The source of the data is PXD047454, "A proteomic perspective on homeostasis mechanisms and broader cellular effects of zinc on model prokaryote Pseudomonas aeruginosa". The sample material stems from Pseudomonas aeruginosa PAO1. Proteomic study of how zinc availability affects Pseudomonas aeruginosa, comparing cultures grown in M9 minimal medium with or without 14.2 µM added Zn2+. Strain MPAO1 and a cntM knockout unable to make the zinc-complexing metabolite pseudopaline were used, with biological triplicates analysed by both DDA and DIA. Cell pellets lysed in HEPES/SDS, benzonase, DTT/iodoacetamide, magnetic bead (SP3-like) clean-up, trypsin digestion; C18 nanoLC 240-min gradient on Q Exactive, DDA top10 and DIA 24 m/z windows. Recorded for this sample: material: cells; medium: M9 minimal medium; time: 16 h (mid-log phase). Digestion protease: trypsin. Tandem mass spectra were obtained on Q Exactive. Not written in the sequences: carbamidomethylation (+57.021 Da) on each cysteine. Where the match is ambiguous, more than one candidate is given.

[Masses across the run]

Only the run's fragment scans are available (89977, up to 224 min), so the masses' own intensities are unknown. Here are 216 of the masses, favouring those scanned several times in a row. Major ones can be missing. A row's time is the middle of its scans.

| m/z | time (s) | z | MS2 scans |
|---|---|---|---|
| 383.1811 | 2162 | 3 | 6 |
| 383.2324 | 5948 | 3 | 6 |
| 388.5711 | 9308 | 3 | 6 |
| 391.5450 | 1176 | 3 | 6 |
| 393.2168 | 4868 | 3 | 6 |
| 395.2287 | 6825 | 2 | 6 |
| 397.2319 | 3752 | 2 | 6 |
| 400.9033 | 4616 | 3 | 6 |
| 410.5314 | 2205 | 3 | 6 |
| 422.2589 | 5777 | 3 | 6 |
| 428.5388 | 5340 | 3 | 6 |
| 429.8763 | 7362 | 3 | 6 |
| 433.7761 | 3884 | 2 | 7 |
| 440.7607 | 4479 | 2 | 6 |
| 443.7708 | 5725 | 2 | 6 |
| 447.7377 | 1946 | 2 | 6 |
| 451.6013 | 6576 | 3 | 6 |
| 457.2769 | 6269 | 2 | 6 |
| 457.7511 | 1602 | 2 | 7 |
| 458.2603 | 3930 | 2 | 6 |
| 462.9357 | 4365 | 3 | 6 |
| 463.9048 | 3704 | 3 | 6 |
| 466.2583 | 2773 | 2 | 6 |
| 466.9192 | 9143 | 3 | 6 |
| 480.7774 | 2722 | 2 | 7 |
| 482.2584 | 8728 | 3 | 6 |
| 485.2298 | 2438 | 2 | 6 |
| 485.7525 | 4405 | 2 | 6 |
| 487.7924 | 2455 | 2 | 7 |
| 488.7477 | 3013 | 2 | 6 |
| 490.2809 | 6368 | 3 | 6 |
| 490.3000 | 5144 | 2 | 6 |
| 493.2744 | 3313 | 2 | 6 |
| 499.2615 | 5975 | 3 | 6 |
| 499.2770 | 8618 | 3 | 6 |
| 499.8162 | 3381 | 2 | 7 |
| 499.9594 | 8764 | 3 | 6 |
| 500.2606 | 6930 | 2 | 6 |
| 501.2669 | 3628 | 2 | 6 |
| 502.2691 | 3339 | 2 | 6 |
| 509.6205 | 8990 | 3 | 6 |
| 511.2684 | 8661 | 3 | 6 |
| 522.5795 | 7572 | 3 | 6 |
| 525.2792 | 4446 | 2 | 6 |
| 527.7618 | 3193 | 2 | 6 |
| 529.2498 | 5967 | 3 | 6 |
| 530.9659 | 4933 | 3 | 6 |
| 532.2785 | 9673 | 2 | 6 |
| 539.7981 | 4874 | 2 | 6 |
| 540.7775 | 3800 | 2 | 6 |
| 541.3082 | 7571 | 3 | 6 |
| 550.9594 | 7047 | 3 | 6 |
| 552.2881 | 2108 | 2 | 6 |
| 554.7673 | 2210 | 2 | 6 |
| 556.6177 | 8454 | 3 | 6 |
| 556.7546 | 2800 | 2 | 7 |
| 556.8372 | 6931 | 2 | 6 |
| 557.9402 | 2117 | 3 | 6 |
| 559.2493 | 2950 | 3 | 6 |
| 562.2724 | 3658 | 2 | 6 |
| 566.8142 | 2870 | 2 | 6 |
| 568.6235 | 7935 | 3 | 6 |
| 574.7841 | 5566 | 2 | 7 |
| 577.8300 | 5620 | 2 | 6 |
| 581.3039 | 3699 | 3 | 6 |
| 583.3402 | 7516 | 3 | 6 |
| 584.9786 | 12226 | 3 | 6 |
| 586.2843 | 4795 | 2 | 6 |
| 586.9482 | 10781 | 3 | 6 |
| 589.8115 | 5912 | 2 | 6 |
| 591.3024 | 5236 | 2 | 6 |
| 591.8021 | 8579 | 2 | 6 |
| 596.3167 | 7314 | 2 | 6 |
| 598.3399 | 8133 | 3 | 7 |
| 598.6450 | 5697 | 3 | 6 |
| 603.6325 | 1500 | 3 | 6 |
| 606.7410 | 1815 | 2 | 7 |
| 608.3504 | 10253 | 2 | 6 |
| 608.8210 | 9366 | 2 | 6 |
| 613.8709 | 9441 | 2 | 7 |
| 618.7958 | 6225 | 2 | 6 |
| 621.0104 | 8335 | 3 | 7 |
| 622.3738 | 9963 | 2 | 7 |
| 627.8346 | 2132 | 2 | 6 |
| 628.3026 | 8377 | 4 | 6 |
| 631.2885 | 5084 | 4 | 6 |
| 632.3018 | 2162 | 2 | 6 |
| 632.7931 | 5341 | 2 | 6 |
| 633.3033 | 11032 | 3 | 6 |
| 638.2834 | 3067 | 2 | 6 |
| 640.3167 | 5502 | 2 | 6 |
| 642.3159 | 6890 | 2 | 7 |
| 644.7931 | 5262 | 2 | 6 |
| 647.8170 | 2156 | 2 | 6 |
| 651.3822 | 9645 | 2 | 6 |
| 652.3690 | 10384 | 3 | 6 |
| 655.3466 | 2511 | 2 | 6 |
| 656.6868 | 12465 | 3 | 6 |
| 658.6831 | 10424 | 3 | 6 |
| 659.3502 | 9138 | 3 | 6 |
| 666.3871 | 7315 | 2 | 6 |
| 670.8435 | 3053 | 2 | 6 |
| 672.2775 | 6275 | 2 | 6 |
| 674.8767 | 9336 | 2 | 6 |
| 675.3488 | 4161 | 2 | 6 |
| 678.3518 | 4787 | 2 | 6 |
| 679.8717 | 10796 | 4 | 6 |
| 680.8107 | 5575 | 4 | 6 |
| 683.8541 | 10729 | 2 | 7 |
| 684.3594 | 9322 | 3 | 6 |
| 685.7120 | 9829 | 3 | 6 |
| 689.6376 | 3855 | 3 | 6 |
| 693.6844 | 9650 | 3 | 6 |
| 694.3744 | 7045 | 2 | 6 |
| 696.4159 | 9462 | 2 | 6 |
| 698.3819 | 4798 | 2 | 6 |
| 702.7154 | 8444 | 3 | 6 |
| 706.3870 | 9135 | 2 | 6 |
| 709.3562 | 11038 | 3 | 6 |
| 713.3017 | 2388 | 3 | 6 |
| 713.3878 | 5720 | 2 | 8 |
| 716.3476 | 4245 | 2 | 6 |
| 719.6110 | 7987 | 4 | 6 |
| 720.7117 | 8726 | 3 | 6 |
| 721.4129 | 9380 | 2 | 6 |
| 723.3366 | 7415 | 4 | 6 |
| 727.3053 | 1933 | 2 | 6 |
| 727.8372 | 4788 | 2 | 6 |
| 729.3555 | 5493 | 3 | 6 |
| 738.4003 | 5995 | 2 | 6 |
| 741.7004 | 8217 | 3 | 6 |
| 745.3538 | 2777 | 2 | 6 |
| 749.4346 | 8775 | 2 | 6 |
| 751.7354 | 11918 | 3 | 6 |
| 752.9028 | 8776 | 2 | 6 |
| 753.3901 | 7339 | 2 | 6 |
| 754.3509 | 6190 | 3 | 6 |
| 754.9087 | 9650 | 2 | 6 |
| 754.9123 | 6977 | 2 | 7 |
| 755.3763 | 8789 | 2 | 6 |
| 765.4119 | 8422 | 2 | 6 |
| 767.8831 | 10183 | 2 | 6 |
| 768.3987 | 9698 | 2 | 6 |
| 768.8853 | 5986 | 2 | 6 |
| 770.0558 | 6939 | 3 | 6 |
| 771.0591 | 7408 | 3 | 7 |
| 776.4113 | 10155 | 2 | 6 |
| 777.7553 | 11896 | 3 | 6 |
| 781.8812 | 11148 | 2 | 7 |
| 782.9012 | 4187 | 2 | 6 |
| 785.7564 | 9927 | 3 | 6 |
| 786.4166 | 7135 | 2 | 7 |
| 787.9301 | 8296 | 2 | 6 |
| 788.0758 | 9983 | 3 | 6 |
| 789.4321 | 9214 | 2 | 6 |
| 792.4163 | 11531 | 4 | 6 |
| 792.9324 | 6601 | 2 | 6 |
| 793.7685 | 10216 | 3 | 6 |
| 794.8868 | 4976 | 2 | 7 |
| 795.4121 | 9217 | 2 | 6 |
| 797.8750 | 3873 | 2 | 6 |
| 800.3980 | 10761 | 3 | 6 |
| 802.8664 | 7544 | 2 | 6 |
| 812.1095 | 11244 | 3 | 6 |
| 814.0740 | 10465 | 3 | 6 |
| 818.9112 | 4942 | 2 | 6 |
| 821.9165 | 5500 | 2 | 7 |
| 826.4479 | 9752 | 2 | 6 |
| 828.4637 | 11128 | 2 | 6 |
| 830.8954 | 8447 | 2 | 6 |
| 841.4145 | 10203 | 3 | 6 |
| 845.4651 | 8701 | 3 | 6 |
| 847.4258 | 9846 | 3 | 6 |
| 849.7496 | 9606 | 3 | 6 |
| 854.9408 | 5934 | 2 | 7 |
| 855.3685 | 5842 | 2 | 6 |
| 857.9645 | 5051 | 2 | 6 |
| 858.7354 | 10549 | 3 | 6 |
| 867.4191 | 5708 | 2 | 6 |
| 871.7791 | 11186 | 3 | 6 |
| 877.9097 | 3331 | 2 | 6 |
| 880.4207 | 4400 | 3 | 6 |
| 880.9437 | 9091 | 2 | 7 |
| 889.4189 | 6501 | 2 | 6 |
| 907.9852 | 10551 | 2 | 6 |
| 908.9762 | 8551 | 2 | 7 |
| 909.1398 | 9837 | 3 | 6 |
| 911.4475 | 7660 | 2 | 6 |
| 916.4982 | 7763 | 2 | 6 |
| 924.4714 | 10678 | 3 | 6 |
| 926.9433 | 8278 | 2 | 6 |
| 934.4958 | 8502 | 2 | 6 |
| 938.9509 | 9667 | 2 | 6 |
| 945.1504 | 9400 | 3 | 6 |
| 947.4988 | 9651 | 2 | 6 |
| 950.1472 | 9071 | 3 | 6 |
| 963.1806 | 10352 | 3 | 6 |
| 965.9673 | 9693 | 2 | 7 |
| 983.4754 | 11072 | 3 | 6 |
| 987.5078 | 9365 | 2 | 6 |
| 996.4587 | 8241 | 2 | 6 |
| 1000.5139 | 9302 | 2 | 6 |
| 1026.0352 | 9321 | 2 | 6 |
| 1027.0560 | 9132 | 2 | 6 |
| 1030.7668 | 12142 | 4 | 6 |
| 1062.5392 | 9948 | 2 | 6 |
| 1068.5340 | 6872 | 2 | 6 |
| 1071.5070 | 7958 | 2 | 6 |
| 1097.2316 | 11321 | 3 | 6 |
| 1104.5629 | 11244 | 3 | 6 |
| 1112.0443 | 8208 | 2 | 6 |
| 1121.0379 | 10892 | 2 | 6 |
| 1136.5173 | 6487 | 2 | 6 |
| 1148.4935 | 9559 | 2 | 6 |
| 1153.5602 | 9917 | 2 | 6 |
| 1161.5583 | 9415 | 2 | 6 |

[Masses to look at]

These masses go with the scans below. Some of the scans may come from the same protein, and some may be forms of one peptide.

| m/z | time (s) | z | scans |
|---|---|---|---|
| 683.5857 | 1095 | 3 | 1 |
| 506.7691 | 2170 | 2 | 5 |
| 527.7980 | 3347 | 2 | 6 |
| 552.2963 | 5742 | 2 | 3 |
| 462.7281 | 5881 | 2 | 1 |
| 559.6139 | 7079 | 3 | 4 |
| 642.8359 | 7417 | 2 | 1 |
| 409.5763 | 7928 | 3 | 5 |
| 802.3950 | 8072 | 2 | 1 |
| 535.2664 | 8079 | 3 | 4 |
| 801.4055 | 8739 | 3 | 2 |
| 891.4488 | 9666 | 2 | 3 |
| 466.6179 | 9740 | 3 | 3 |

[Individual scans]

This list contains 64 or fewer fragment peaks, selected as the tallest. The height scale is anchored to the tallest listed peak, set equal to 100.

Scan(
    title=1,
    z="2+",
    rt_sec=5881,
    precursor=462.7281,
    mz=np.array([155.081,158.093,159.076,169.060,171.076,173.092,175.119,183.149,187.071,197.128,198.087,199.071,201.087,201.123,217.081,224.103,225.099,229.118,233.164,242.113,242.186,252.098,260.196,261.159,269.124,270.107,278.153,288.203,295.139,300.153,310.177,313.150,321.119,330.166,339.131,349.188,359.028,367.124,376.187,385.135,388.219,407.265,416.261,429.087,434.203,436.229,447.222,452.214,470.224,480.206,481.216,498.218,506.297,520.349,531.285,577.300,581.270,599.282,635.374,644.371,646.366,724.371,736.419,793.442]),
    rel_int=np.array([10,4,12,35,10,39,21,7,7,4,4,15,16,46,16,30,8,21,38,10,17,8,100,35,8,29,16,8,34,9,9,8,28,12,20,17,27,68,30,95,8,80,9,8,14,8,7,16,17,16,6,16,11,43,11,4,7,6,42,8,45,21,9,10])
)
Peak annotations: a_2 at 173.092, b_2 at 201.087, y_2 at 278.153, y_3 at 349.188, y_5 at 577.300, y_6 at 724.371
Top candidate: AEFDIAMK
Confidence in the match: about even
Source protein: site-specific DNA-methyltransferase (adenine-specific) (PA2735, Q9I0A7), if the peptide is right
Further peaks fit a co-eluting peptide: EGTDLFLK [z=2] - b_2 at 187.071, y_2 at 260.196, y_3 at 407.265, y_4 at 520.349, y_5 at 635.374, y_6 at 736.419, y_7 at 793.442

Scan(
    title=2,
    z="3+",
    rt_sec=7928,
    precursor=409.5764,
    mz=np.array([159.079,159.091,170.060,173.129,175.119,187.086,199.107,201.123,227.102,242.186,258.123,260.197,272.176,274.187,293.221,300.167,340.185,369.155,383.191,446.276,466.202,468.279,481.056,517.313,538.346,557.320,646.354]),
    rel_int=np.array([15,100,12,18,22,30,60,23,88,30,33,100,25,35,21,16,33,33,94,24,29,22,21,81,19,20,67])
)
Peak annotations: Imm-W at 159.091, internal PE-CO at 199.107, internal PE at 227.102, b_2 at 242.186, internal AW at 258.123, y_2 at 260.197, internal PEI at 340.185, y_3 at 446.276, b_4 at 468.279, y_4 at 517.313, y_9 2+ at 557.320, y_5 at 646.354
Top candidate: LKPEIEAWLK
Confidence in the match: almost certain
Source protein: site-specific DNA-methyltransferase (adenine-specific) (PA2735, Q9I0A7)

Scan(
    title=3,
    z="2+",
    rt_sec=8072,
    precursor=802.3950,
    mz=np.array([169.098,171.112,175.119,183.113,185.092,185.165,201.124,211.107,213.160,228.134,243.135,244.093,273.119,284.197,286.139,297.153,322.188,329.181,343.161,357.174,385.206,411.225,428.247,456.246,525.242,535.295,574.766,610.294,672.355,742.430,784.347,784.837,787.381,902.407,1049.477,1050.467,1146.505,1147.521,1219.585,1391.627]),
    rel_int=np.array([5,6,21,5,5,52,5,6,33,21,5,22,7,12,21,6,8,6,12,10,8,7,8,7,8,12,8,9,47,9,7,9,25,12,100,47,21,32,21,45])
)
Peak annotations: internal LG at 171.112, y_1 at 175.119, a_2 at 185.165, b_2 at 213.160, internal GDA at 244.093, internal LGD at 286.139, y_2 at 322.188, internal GDAV at 343.161, internal LGDA at 357.174, b_4 at 385.206, a_5 at 428.247, b_5 at 456.246, y_8 2+ at 525.242, y_4 at 535.295, y_10 2+ at 610.294, y_5 at 672.355, y_6 at 787.381, y_7 at 902.407, y_8 at 1049.477, y_10 at 1219.585, y_12 at 1391.627
Top candidate: VLGDAVFDDHNVFR
Confidence in the match: almost certain
Source protein: site-specific DNA-methyltransferase (adenine-specific) (PA2735, Q9I0A7)

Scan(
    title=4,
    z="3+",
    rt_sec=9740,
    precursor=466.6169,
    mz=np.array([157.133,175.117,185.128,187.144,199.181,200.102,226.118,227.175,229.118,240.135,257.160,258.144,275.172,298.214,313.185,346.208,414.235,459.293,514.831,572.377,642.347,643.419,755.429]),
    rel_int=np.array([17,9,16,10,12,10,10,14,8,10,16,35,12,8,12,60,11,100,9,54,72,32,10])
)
Peak annotations: internal LA-CO at 157.133, internal LA at 185.128, internal LL-CO at 199.181, internal AQ at 200.102, b_2-H2O at 226.118, internal LL at 227.175, internal LD at 229.118, y_2-H2O at 257.160, y_2-NH3 at 258.144, y_2 at 275.172, internal LAL at 298.214, internal LAQ at 313.185, y_3 at 346.208, b_4 at 414.235, y_4 at 459.293, y_5 at 572.377, b_6 at 642.347, y_6 at 643.419, b_7 at 755.429
Top candidate: DKGLLDLALLAQK
Confidence in the match: almost certain
Source protein: site-specific DNA-methyltransferase (adenine-specific) (PA2735, Q9I0A7)

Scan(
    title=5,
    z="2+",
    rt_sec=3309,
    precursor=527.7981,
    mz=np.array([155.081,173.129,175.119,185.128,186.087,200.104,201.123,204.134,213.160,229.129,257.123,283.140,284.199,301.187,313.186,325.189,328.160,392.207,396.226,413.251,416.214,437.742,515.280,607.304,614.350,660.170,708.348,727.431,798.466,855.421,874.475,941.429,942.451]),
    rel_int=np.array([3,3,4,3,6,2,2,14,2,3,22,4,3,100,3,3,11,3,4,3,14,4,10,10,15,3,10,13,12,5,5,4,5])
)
Peak annotations: internal PG at 155.081, internal AL at 185.128, internal GQ at 186.087, internal QA at 200.104, y_2 at 204.134, internal LV at 213.160, a_3 at 229.129, b_3 at 257.123, y_3 at 301.187, internal QAL at 313.186, b_4 at 328.160, y_4 at 416.214, y_5 at 515.280, y_6 at 614.350, y_7 at 727.431, y_8 at 798.466
Top candidate: AGQALVVDPGK
Confidence in the match: almost certain
Source protein: Multidrug transporter (PA0359, Q9I6D5)

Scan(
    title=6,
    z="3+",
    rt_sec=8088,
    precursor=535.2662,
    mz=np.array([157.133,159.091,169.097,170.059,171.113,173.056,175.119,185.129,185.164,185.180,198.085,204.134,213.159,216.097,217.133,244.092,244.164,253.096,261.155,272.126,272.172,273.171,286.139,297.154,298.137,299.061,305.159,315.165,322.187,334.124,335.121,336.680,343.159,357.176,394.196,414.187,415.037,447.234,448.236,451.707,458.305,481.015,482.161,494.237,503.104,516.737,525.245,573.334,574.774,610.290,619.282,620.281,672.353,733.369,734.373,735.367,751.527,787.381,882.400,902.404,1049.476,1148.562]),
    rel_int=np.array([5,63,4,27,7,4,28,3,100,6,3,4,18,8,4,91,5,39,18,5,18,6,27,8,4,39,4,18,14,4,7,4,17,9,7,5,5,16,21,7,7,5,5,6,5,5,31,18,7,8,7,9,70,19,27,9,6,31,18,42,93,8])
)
Same neutral mass as scan 3, at another charge and at about the same time. Shared peaks include scan 3's y_1, y_2, y_5, y_6, y_7, y_8, y_8 2+ and y_10 2+.
Peak annotations: internal LG at 171.113, internal GD at 173.056, y_1 at 175.119, a_2 at 185.164, b_2 at 213.159, internal GDA at 244.092, internal LGD at 286.139, y_2-NH3 at 305.159, y_2 at 322.187, y_5 2+ at 336.680, internal GDAV at 343.159, internal LGDA at 357.176, y_6 2+ at 394.196, y_7 2+ at 451.707, internal DDHN at 482.161, y_8-NH3 2+ at 516.737, y_8 2+ at 525.245, y_9 2+ at 574.774, y_10 2+ at 610.290, y_5 at 672.353, y_6 at 787.381, y_7 at 902.404, y_8 at 1049.476, y_9 at 1148.562
Top candidate: VLGDAVFDDHNVFR
Confidence in the match: almost certain
Source protein: site-specific DNA-methyltransferase (adenine-specific) (PA2735, Q9I0A7)

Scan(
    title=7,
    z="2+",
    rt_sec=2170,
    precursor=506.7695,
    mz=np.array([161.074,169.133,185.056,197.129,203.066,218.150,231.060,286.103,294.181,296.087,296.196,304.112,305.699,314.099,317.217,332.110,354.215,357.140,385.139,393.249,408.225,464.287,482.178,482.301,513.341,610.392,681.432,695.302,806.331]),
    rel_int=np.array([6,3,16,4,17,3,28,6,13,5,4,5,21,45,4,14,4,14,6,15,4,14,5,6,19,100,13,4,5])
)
Peak annotations: internal PV-CO at 169.133, internal PV at 197.129, a_2 at 203.066, y_2 at 218.150, b_2 at 231.060, internal PPV at 294.181, internal PVV at 296.196, a_3 at 304.112, y_6 2+ at 305.699, b_3-H2O at 314.099, y_3 at 317.217, b_3 at 332.110, b_4-H2O at 385.139, internal PPVV at 393.249, internal PPVVA at 464.287, y_5 at 513.341, y_6 at 610.392, y_7 at 681.432
Top candidate: DDTAPPVVAK
Confidence in the match: almost certain
Source protein: site-specific DNA-methyltransferase (adenine-specific) (PA2735, Q9I0A7)

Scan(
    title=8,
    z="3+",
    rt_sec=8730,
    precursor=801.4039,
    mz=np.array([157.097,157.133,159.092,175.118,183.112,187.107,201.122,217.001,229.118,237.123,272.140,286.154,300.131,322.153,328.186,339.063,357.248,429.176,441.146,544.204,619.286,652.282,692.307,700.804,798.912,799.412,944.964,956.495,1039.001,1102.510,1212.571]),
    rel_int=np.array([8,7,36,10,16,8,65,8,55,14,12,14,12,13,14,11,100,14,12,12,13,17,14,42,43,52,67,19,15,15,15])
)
Peak annotations: Imm-W at 159.092, a_2 at 201.122, b_2 at 229.118, internal VW at 286.154, b_3 at 328.186, y_3 at 357.248, y_14 2+ at 798.912, y_14 2+ isotope at 799.412, y_16 2+ at 944.964
Top candidate: EVVWYEPDADLRDTEQVPLK
Confidence in the match: highly likely
Source protein: site-specific DNA-methyltransferase (adenine-specific) (PA2735, Q9I0A7)

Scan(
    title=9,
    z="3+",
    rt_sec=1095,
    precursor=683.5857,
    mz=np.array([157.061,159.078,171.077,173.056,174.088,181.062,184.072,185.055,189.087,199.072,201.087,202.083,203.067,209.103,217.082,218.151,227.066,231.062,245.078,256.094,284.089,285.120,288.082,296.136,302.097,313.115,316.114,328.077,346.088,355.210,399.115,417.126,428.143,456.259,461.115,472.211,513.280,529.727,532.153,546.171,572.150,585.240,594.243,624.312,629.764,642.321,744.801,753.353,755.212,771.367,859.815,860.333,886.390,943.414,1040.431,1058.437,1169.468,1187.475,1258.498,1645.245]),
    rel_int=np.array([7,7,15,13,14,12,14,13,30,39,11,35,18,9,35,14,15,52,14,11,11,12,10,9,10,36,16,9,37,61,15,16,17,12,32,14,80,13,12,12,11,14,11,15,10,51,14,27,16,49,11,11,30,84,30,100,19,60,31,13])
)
Peak annotations: internal GT at 159.078, internal DG at 173.056, a_3 at 174.088, b_3-H2O at 184.072, internal SE-CO at 189.087, internal SE-H2O at 199.072, internal AE at 201.087, b_3 at 202.083, internal DD-CO at 203.067, internal HA at 209.103, internal SE at 217.082, y_2 at 218.151, internal ED-H2O at 227.066, internal DD at 231.062, internal ED at 245.078, internal DGD at 288.082, internal GTH at 296.136, internal DDA at 302.097, b_4-H2O at 313.115, internal DAE at 316.114, internal DDD at 346.088, y_3 at 355.210, internal DDDA at 417.126, b_5-H2O at 428.143, y_4 at 456.259, internal DDDD at 461.115, y_9 2+ at 472.211, y_5 at 513.280, y_10 2+ at 529.727, y_11-H2O 2+ at 585.240, y_11 2+ at 594.243, y_6-H2O at 624.312, y_12 2+ at 629.764, y_6 at 642.321, y_14 2+ at 744.801, y_7-H2O at 753.353, y_7 at 771.367, y_16 2+ at 859.815, y_8 at 886.390, y_9 at 943.414, y_10-H2O at 1040.431, y_10 at 1058.437, y_11-H2O at 1169.468, y_11 at 1187.475
Top candidate: GGSEDDDDAEDGDEEGTHAK
Confidence in the match: almost certain
Source protein: site-specific DNA-methyltransferase (adenine-specific) (PA2735, Q9I0A7)

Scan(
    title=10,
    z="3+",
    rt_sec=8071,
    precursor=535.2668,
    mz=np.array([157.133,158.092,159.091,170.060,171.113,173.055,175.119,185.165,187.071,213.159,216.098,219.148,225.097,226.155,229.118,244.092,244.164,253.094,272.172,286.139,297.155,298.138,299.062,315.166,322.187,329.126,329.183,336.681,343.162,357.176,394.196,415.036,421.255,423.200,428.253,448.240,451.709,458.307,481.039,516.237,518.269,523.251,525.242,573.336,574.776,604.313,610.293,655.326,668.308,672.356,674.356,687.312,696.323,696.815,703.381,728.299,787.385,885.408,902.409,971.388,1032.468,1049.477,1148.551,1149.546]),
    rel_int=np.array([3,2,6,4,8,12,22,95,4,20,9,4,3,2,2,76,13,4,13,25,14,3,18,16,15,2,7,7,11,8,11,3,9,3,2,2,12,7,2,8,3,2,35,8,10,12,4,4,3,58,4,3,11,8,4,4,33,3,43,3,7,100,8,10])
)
Same precursor as scan 6 and at about the same time. Shared peaks include scan 6's y_6 2+, y_7, y_7 2+, y_8, y_8 2+, y_9, y_9 2+ and y_10 2+.
Peak annotations: y_1-NH3 at 158.092, internal LG at 171.113, internal GD at 173.055, y_1 at 175.119, a_2 at 185.165, internal DA at 187.071, b_2 at 213.159, internal DH-CO at 225.097, internal GDA at 244.092, internal DH at 253.094, internal LGD at 286.139, y_2 at 322.187, y_5 2+ at 336.681, internal GDAV at 343.162, internal LGDA at 357.176, y_6 2+ at 394.196, y_3 at 421.255, y_7 2+ at 451.709, y_8-H2O 2+ at 516.237, y_4-NH3 at 518.269, y_8 2+ at 525.242, y_9 2+ at 574.776, y_10 2+ at 610.293, y_5-NH3 at 655.326, y_5 at 672.356, y_12-H2O 2+ at 687.312, y_12 2+ at 696.323, y_6 at 787.385, y_7 at 902.409, y_8 at 1049.477, y_9 at 1148.551, y_9 isotope at 1149.546
Top candidate: VLGDAVFDDHNVFR
Confidence in the match: almost certain
Source protein: site-specific DNA-methyltransferase (adenine-specific) (PA2735, Q9I0A7)

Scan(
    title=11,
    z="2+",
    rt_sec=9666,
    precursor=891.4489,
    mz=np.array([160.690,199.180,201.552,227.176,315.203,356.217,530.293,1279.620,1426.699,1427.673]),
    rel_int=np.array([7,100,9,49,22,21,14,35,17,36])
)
Peak annotations: a_2 at 199.180, b_2 at 227.176, y_3 at 315.203, b_3 at 356.217, y_5 at 530.293, y_12 at 1279.620
Top candidate: LIEFGDTDTLFTNPAK
Confidence in the match: highly likely
Source protein: Phosphate import ATP-binding protein PstB (pstB, Q51546)

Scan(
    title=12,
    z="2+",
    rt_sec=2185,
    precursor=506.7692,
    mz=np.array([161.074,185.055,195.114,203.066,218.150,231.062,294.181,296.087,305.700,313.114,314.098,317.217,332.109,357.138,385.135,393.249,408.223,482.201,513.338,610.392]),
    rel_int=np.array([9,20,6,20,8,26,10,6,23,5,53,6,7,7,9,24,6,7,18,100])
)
The same precursor as scan 7 and at about the same time. Recurring here: that scan's b_2, b_3, y_2, y_3, y_5, y_6 and y_6 2+.
Peak annotations: internal PP at 195.114, a_2 at 203.066, y_2 at 218.150, b_2 at 231.062, internal PPV at 294.181, y_6 2+ at 305.700, b_3-H2O at 314.098, y_3 at 317.217, b_3 at 332.109, b_4-H2O at 385.135, internal PPVV at 393.249, y_5 at 513.338, y_6 at 610.392
Top candidate: DDTAPPVVAK
Confidence in the match: almost certain
Source protein: site-specific DNA-methyltransferase (adenine-specific) (PA2735, Q9I0A7)

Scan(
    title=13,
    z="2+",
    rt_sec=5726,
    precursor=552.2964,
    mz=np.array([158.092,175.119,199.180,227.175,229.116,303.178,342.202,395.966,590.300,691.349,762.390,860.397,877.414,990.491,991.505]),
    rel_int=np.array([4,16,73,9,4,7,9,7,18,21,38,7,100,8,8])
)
Peak annotations: y_1-NH3 at 158.092, y_1 at 175.119, a_2 at 199.180, b_2 at 227.175, internal LD at 229.116, y_2 at 303.178, b_3 at 342.202, y_4 at 590.300, y_5 at 691.349, y_6 at 762.390, y_7 at 877.414, y_8 at 990.491
Top candidate: LLDATTWQR
Confidence in the match: almost certain
Source protein: site-specific DNA-methyltransferase (adenine-specific) (PA2735, Q9I0A7)

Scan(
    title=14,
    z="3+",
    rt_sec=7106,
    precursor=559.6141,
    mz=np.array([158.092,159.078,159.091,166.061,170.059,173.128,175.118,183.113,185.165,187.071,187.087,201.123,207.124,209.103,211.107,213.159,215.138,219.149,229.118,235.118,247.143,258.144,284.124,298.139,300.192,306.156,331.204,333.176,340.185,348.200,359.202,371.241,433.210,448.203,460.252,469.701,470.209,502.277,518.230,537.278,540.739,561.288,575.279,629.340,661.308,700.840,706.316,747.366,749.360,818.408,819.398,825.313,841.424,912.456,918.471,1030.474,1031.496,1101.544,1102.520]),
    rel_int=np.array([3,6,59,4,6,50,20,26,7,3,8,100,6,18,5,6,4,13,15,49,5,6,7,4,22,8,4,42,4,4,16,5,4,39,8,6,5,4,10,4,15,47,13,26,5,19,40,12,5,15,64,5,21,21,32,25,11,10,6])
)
Peak annotations: Imm-W at 159.091, internal VL-CO at 185.165, internal DA at 187.071, a_2 at 201.123, internal PH-CO at 207.124, internal HA at 209.103, b_2-H2O at 211.107, internal VL at 213.159, b_2 at 229.118, internal PH at 235.118, y_2-H2O at 258.144, internal APD at 284.124, internal PHA at 306.156, y_3 at 333.176, internal LPH at 348.200, y_4 at 448.203, y_5 at 561.288, b_6-H2O at 629.340, y_6 at 747.366, y_7 at 818.408, b_8-H2O at 841.424, b_9-H2O at 912.456, y_9 at 1030.474
Top candidate: EVLPHAPDAWIDGEK
Confidence in the match: almost certain
Source protein: site-specific DNA-methyltransferase (adenine-specific) (PA2735, Q9I0A7)

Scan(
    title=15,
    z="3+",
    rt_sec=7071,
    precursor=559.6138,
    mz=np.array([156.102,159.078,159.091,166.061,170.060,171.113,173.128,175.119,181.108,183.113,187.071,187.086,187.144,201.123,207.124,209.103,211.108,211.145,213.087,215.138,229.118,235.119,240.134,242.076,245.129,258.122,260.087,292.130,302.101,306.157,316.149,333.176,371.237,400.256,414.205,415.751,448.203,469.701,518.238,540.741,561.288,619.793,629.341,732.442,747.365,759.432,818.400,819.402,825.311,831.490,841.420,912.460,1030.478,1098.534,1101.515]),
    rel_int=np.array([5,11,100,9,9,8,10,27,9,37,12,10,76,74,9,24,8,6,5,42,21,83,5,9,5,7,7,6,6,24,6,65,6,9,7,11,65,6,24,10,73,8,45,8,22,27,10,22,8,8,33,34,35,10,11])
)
Same precursor as scan 14. Recurring here: scan 14's b_2, y_3, y_4, y_5, y_6, y_7 and y_9.
Peak annotations: Imm-W at 159.091, internal HA-CO at 181.108, internal DA at 187.071, a_2 at 201.123, internal PH-CO at 207.124, internal HA at 209.103, b_2-H2O at 211.108, internal LP at 211.145, internal PD at 213.087, b_2 at 229.118, internal PH at 235.119, internal AW at 258.122, internal PHA at 306.157, y_3-NH3 at 316.149, y_3 at 333.176, y_4 at 448.203, internal PHAPD at 518.238, y_5 at 561.288, y_11 2+ at 619.793, b_6-H2O at 629.341, y_6 at 747.365, y_7 at 818.400, b_8-H2O at 841.420, b_9-H2O at 912.460, y_9 at 1030.478, b_10-H2O at 1098.534, y_10 at 1101.515
Top candidate: EVLPHAPDAWIDGEK
Confidence in the match: almost certain
Source protein: site-specific DNA-methyltransferase (adenine-specific) (PA2735, Q9I0A7)

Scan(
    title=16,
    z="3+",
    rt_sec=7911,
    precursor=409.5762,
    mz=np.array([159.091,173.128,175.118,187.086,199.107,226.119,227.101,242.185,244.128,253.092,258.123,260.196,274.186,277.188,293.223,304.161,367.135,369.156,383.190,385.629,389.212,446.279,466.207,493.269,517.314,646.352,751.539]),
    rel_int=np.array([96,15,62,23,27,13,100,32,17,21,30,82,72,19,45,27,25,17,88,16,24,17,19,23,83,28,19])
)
The same precursor as scan 2 and at about the same time. The peaks in common include scan 2's b_2, y_2, y_3, y_4 and y_5.
Peak annotations: Imm-W at 159.091, b_2 at 242.185, y_2 at 260.196, y_3 at 446.279, y_8 2+ at 493.269, y_4 at 517.314, y_5 at 646.352
Top candidate: LKPEIEAWLK
Confidence in the match: almost certain
Source protein: site-specific DNA-methyltransferase (adenine-specific) (PA2735, Q9I0A7)

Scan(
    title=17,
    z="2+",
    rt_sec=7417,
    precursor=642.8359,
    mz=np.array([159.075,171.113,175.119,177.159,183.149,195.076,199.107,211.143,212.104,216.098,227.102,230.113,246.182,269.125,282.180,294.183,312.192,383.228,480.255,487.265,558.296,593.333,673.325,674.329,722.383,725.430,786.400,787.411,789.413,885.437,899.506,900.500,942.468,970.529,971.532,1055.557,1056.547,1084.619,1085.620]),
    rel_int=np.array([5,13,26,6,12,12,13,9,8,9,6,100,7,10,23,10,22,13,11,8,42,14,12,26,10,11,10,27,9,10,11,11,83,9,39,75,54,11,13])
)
Peak annotations: internal IG at 171.113, y_1 at 175.119, b_2-H2O at 212.104, b_2 at 230.113, y_4 at 480.255, y_5 at 593.333, y_6 at 722.383, y_7 at 885.437, y_8 at 942.468, y_9 at 1055.557
Top candidate: TQIGYEISFAR
Confidence in the match: highly likely
Source protein: site-specific DNA-methyltransferase (adenine-specific) (PA2735, Q9I0A7)
Further peaks fit a co-eluting peptide: TPLALLDAPASGR [z=2] - b_2 at 199.107, b_3 at 312.192, b_4 at 383.228, y_5 at 487.265, y_6 at 558.296, y_7 at 673.325, y_10 at 970.529

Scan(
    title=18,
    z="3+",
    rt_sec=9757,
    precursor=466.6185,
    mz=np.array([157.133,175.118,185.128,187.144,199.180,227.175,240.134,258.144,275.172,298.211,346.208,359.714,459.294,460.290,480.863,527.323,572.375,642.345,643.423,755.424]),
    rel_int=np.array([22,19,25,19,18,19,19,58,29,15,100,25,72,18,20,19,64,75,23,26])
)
Same precursor as scan 4 and at about the same time. The peaks in common include scan 4's b_6, b_7, y_2, y_3, y_4, y_5 and y_6.
Peak annotations: internal LA-CO at 157.133, internal LA at 185.128, internal LL-CO at 199.180, internal LL at 227.175, y_2-NH3 at 258.144, y_2 at 275.172, internal LAL at 298.211, y_3 at 346.208, y_4 at 459.294, b_5 at 527.323, y_5 at 572.375, b_6 at 642.345, y_6 at 643.423, b_7 at 755.424
Top candidate: DKGLLDLALLAQK
Confidence in the match: almost certain
Source protein: site-specific DNA-methyltransferase (adenine-specific) (PA2735, Q9I0A7)

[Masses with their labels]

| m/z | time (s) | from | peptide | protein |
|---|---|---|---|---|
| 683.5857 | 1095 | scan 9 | GGSEDDDDAEDGDEEGTHAK | site-specific DNA-methyltransferase (adenine-specific) (Q9I0A7) |
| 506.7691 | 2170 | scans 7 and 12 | DDTAPPVVAK | site-specific DNA-methyltransferase (adenine-specific) (Q9I0A7) |
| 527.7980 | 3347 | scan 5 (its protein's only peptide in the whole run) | AGQALVVDPGK | Multidrug transporter (Q9I6D5) (rests on one peptide) |
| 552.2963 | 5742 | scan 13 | LLDATTWQR | site-specific DNA-methyltransferase (adenine-specific) (Q9I0A7) |
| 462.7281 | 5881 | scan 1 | AEFDIAMK (only a guess) | site-specific DNA-methyltransferase (adenine-specific) (Q9I0A7), if the peptide is right |
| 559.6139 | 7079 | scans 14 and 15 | EVLPHAPDAWIDGEK | site-specific DNA-methyltransferase (adenine-specific) (Q9I0A7) |
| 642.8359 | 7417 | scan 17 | TQIGYEISFAR | site-specific DNA-methyltransferase (adenine-specific) (Q9I0A7) |
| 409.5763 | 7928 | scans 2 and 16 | LKPEIEAWLK | site-specific DNA-methyltransferase (adenine-specific) (Q9I0A7) |
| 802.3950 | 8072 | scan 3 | VLGDAVFDDHNVFR | site-specific DNA-methyltransferase (adenine-specific) (Q9I0A7) |
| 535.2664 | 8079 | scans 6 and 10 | VLGDAVFDDHNVFR | site-specific DNA-methyltransferase (adenine-specific) (Q9I0A7) |
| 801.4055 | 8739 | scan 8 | EVVWYEPDADLRDTEQVPLK | site-specific DNA-methyltransferase (adenine-specific) (Q9I0A7) |
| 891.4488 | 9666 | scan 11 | LIEFGDTDTLFTNPAK | pstB |
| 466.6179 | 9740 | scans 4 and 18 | DKGLLDLALLAQK | site-specific DNA-methyltransferase (adenine-specific) (Q9I0A7) |

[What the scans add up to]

- Scans 2, 3, 4, 6, 7, 8, 9, 10, 12, 13, 14, 15, 16, 17 and 18: 9 peptides of site-specific DNA-methyltransferase (adenine-specific) (PA2735, Q9I0A7). These scans cover residues 559-588, 599-634, 664-673, 700-719 and 731-756 of its 792 residues. Scan 1 may belong here too.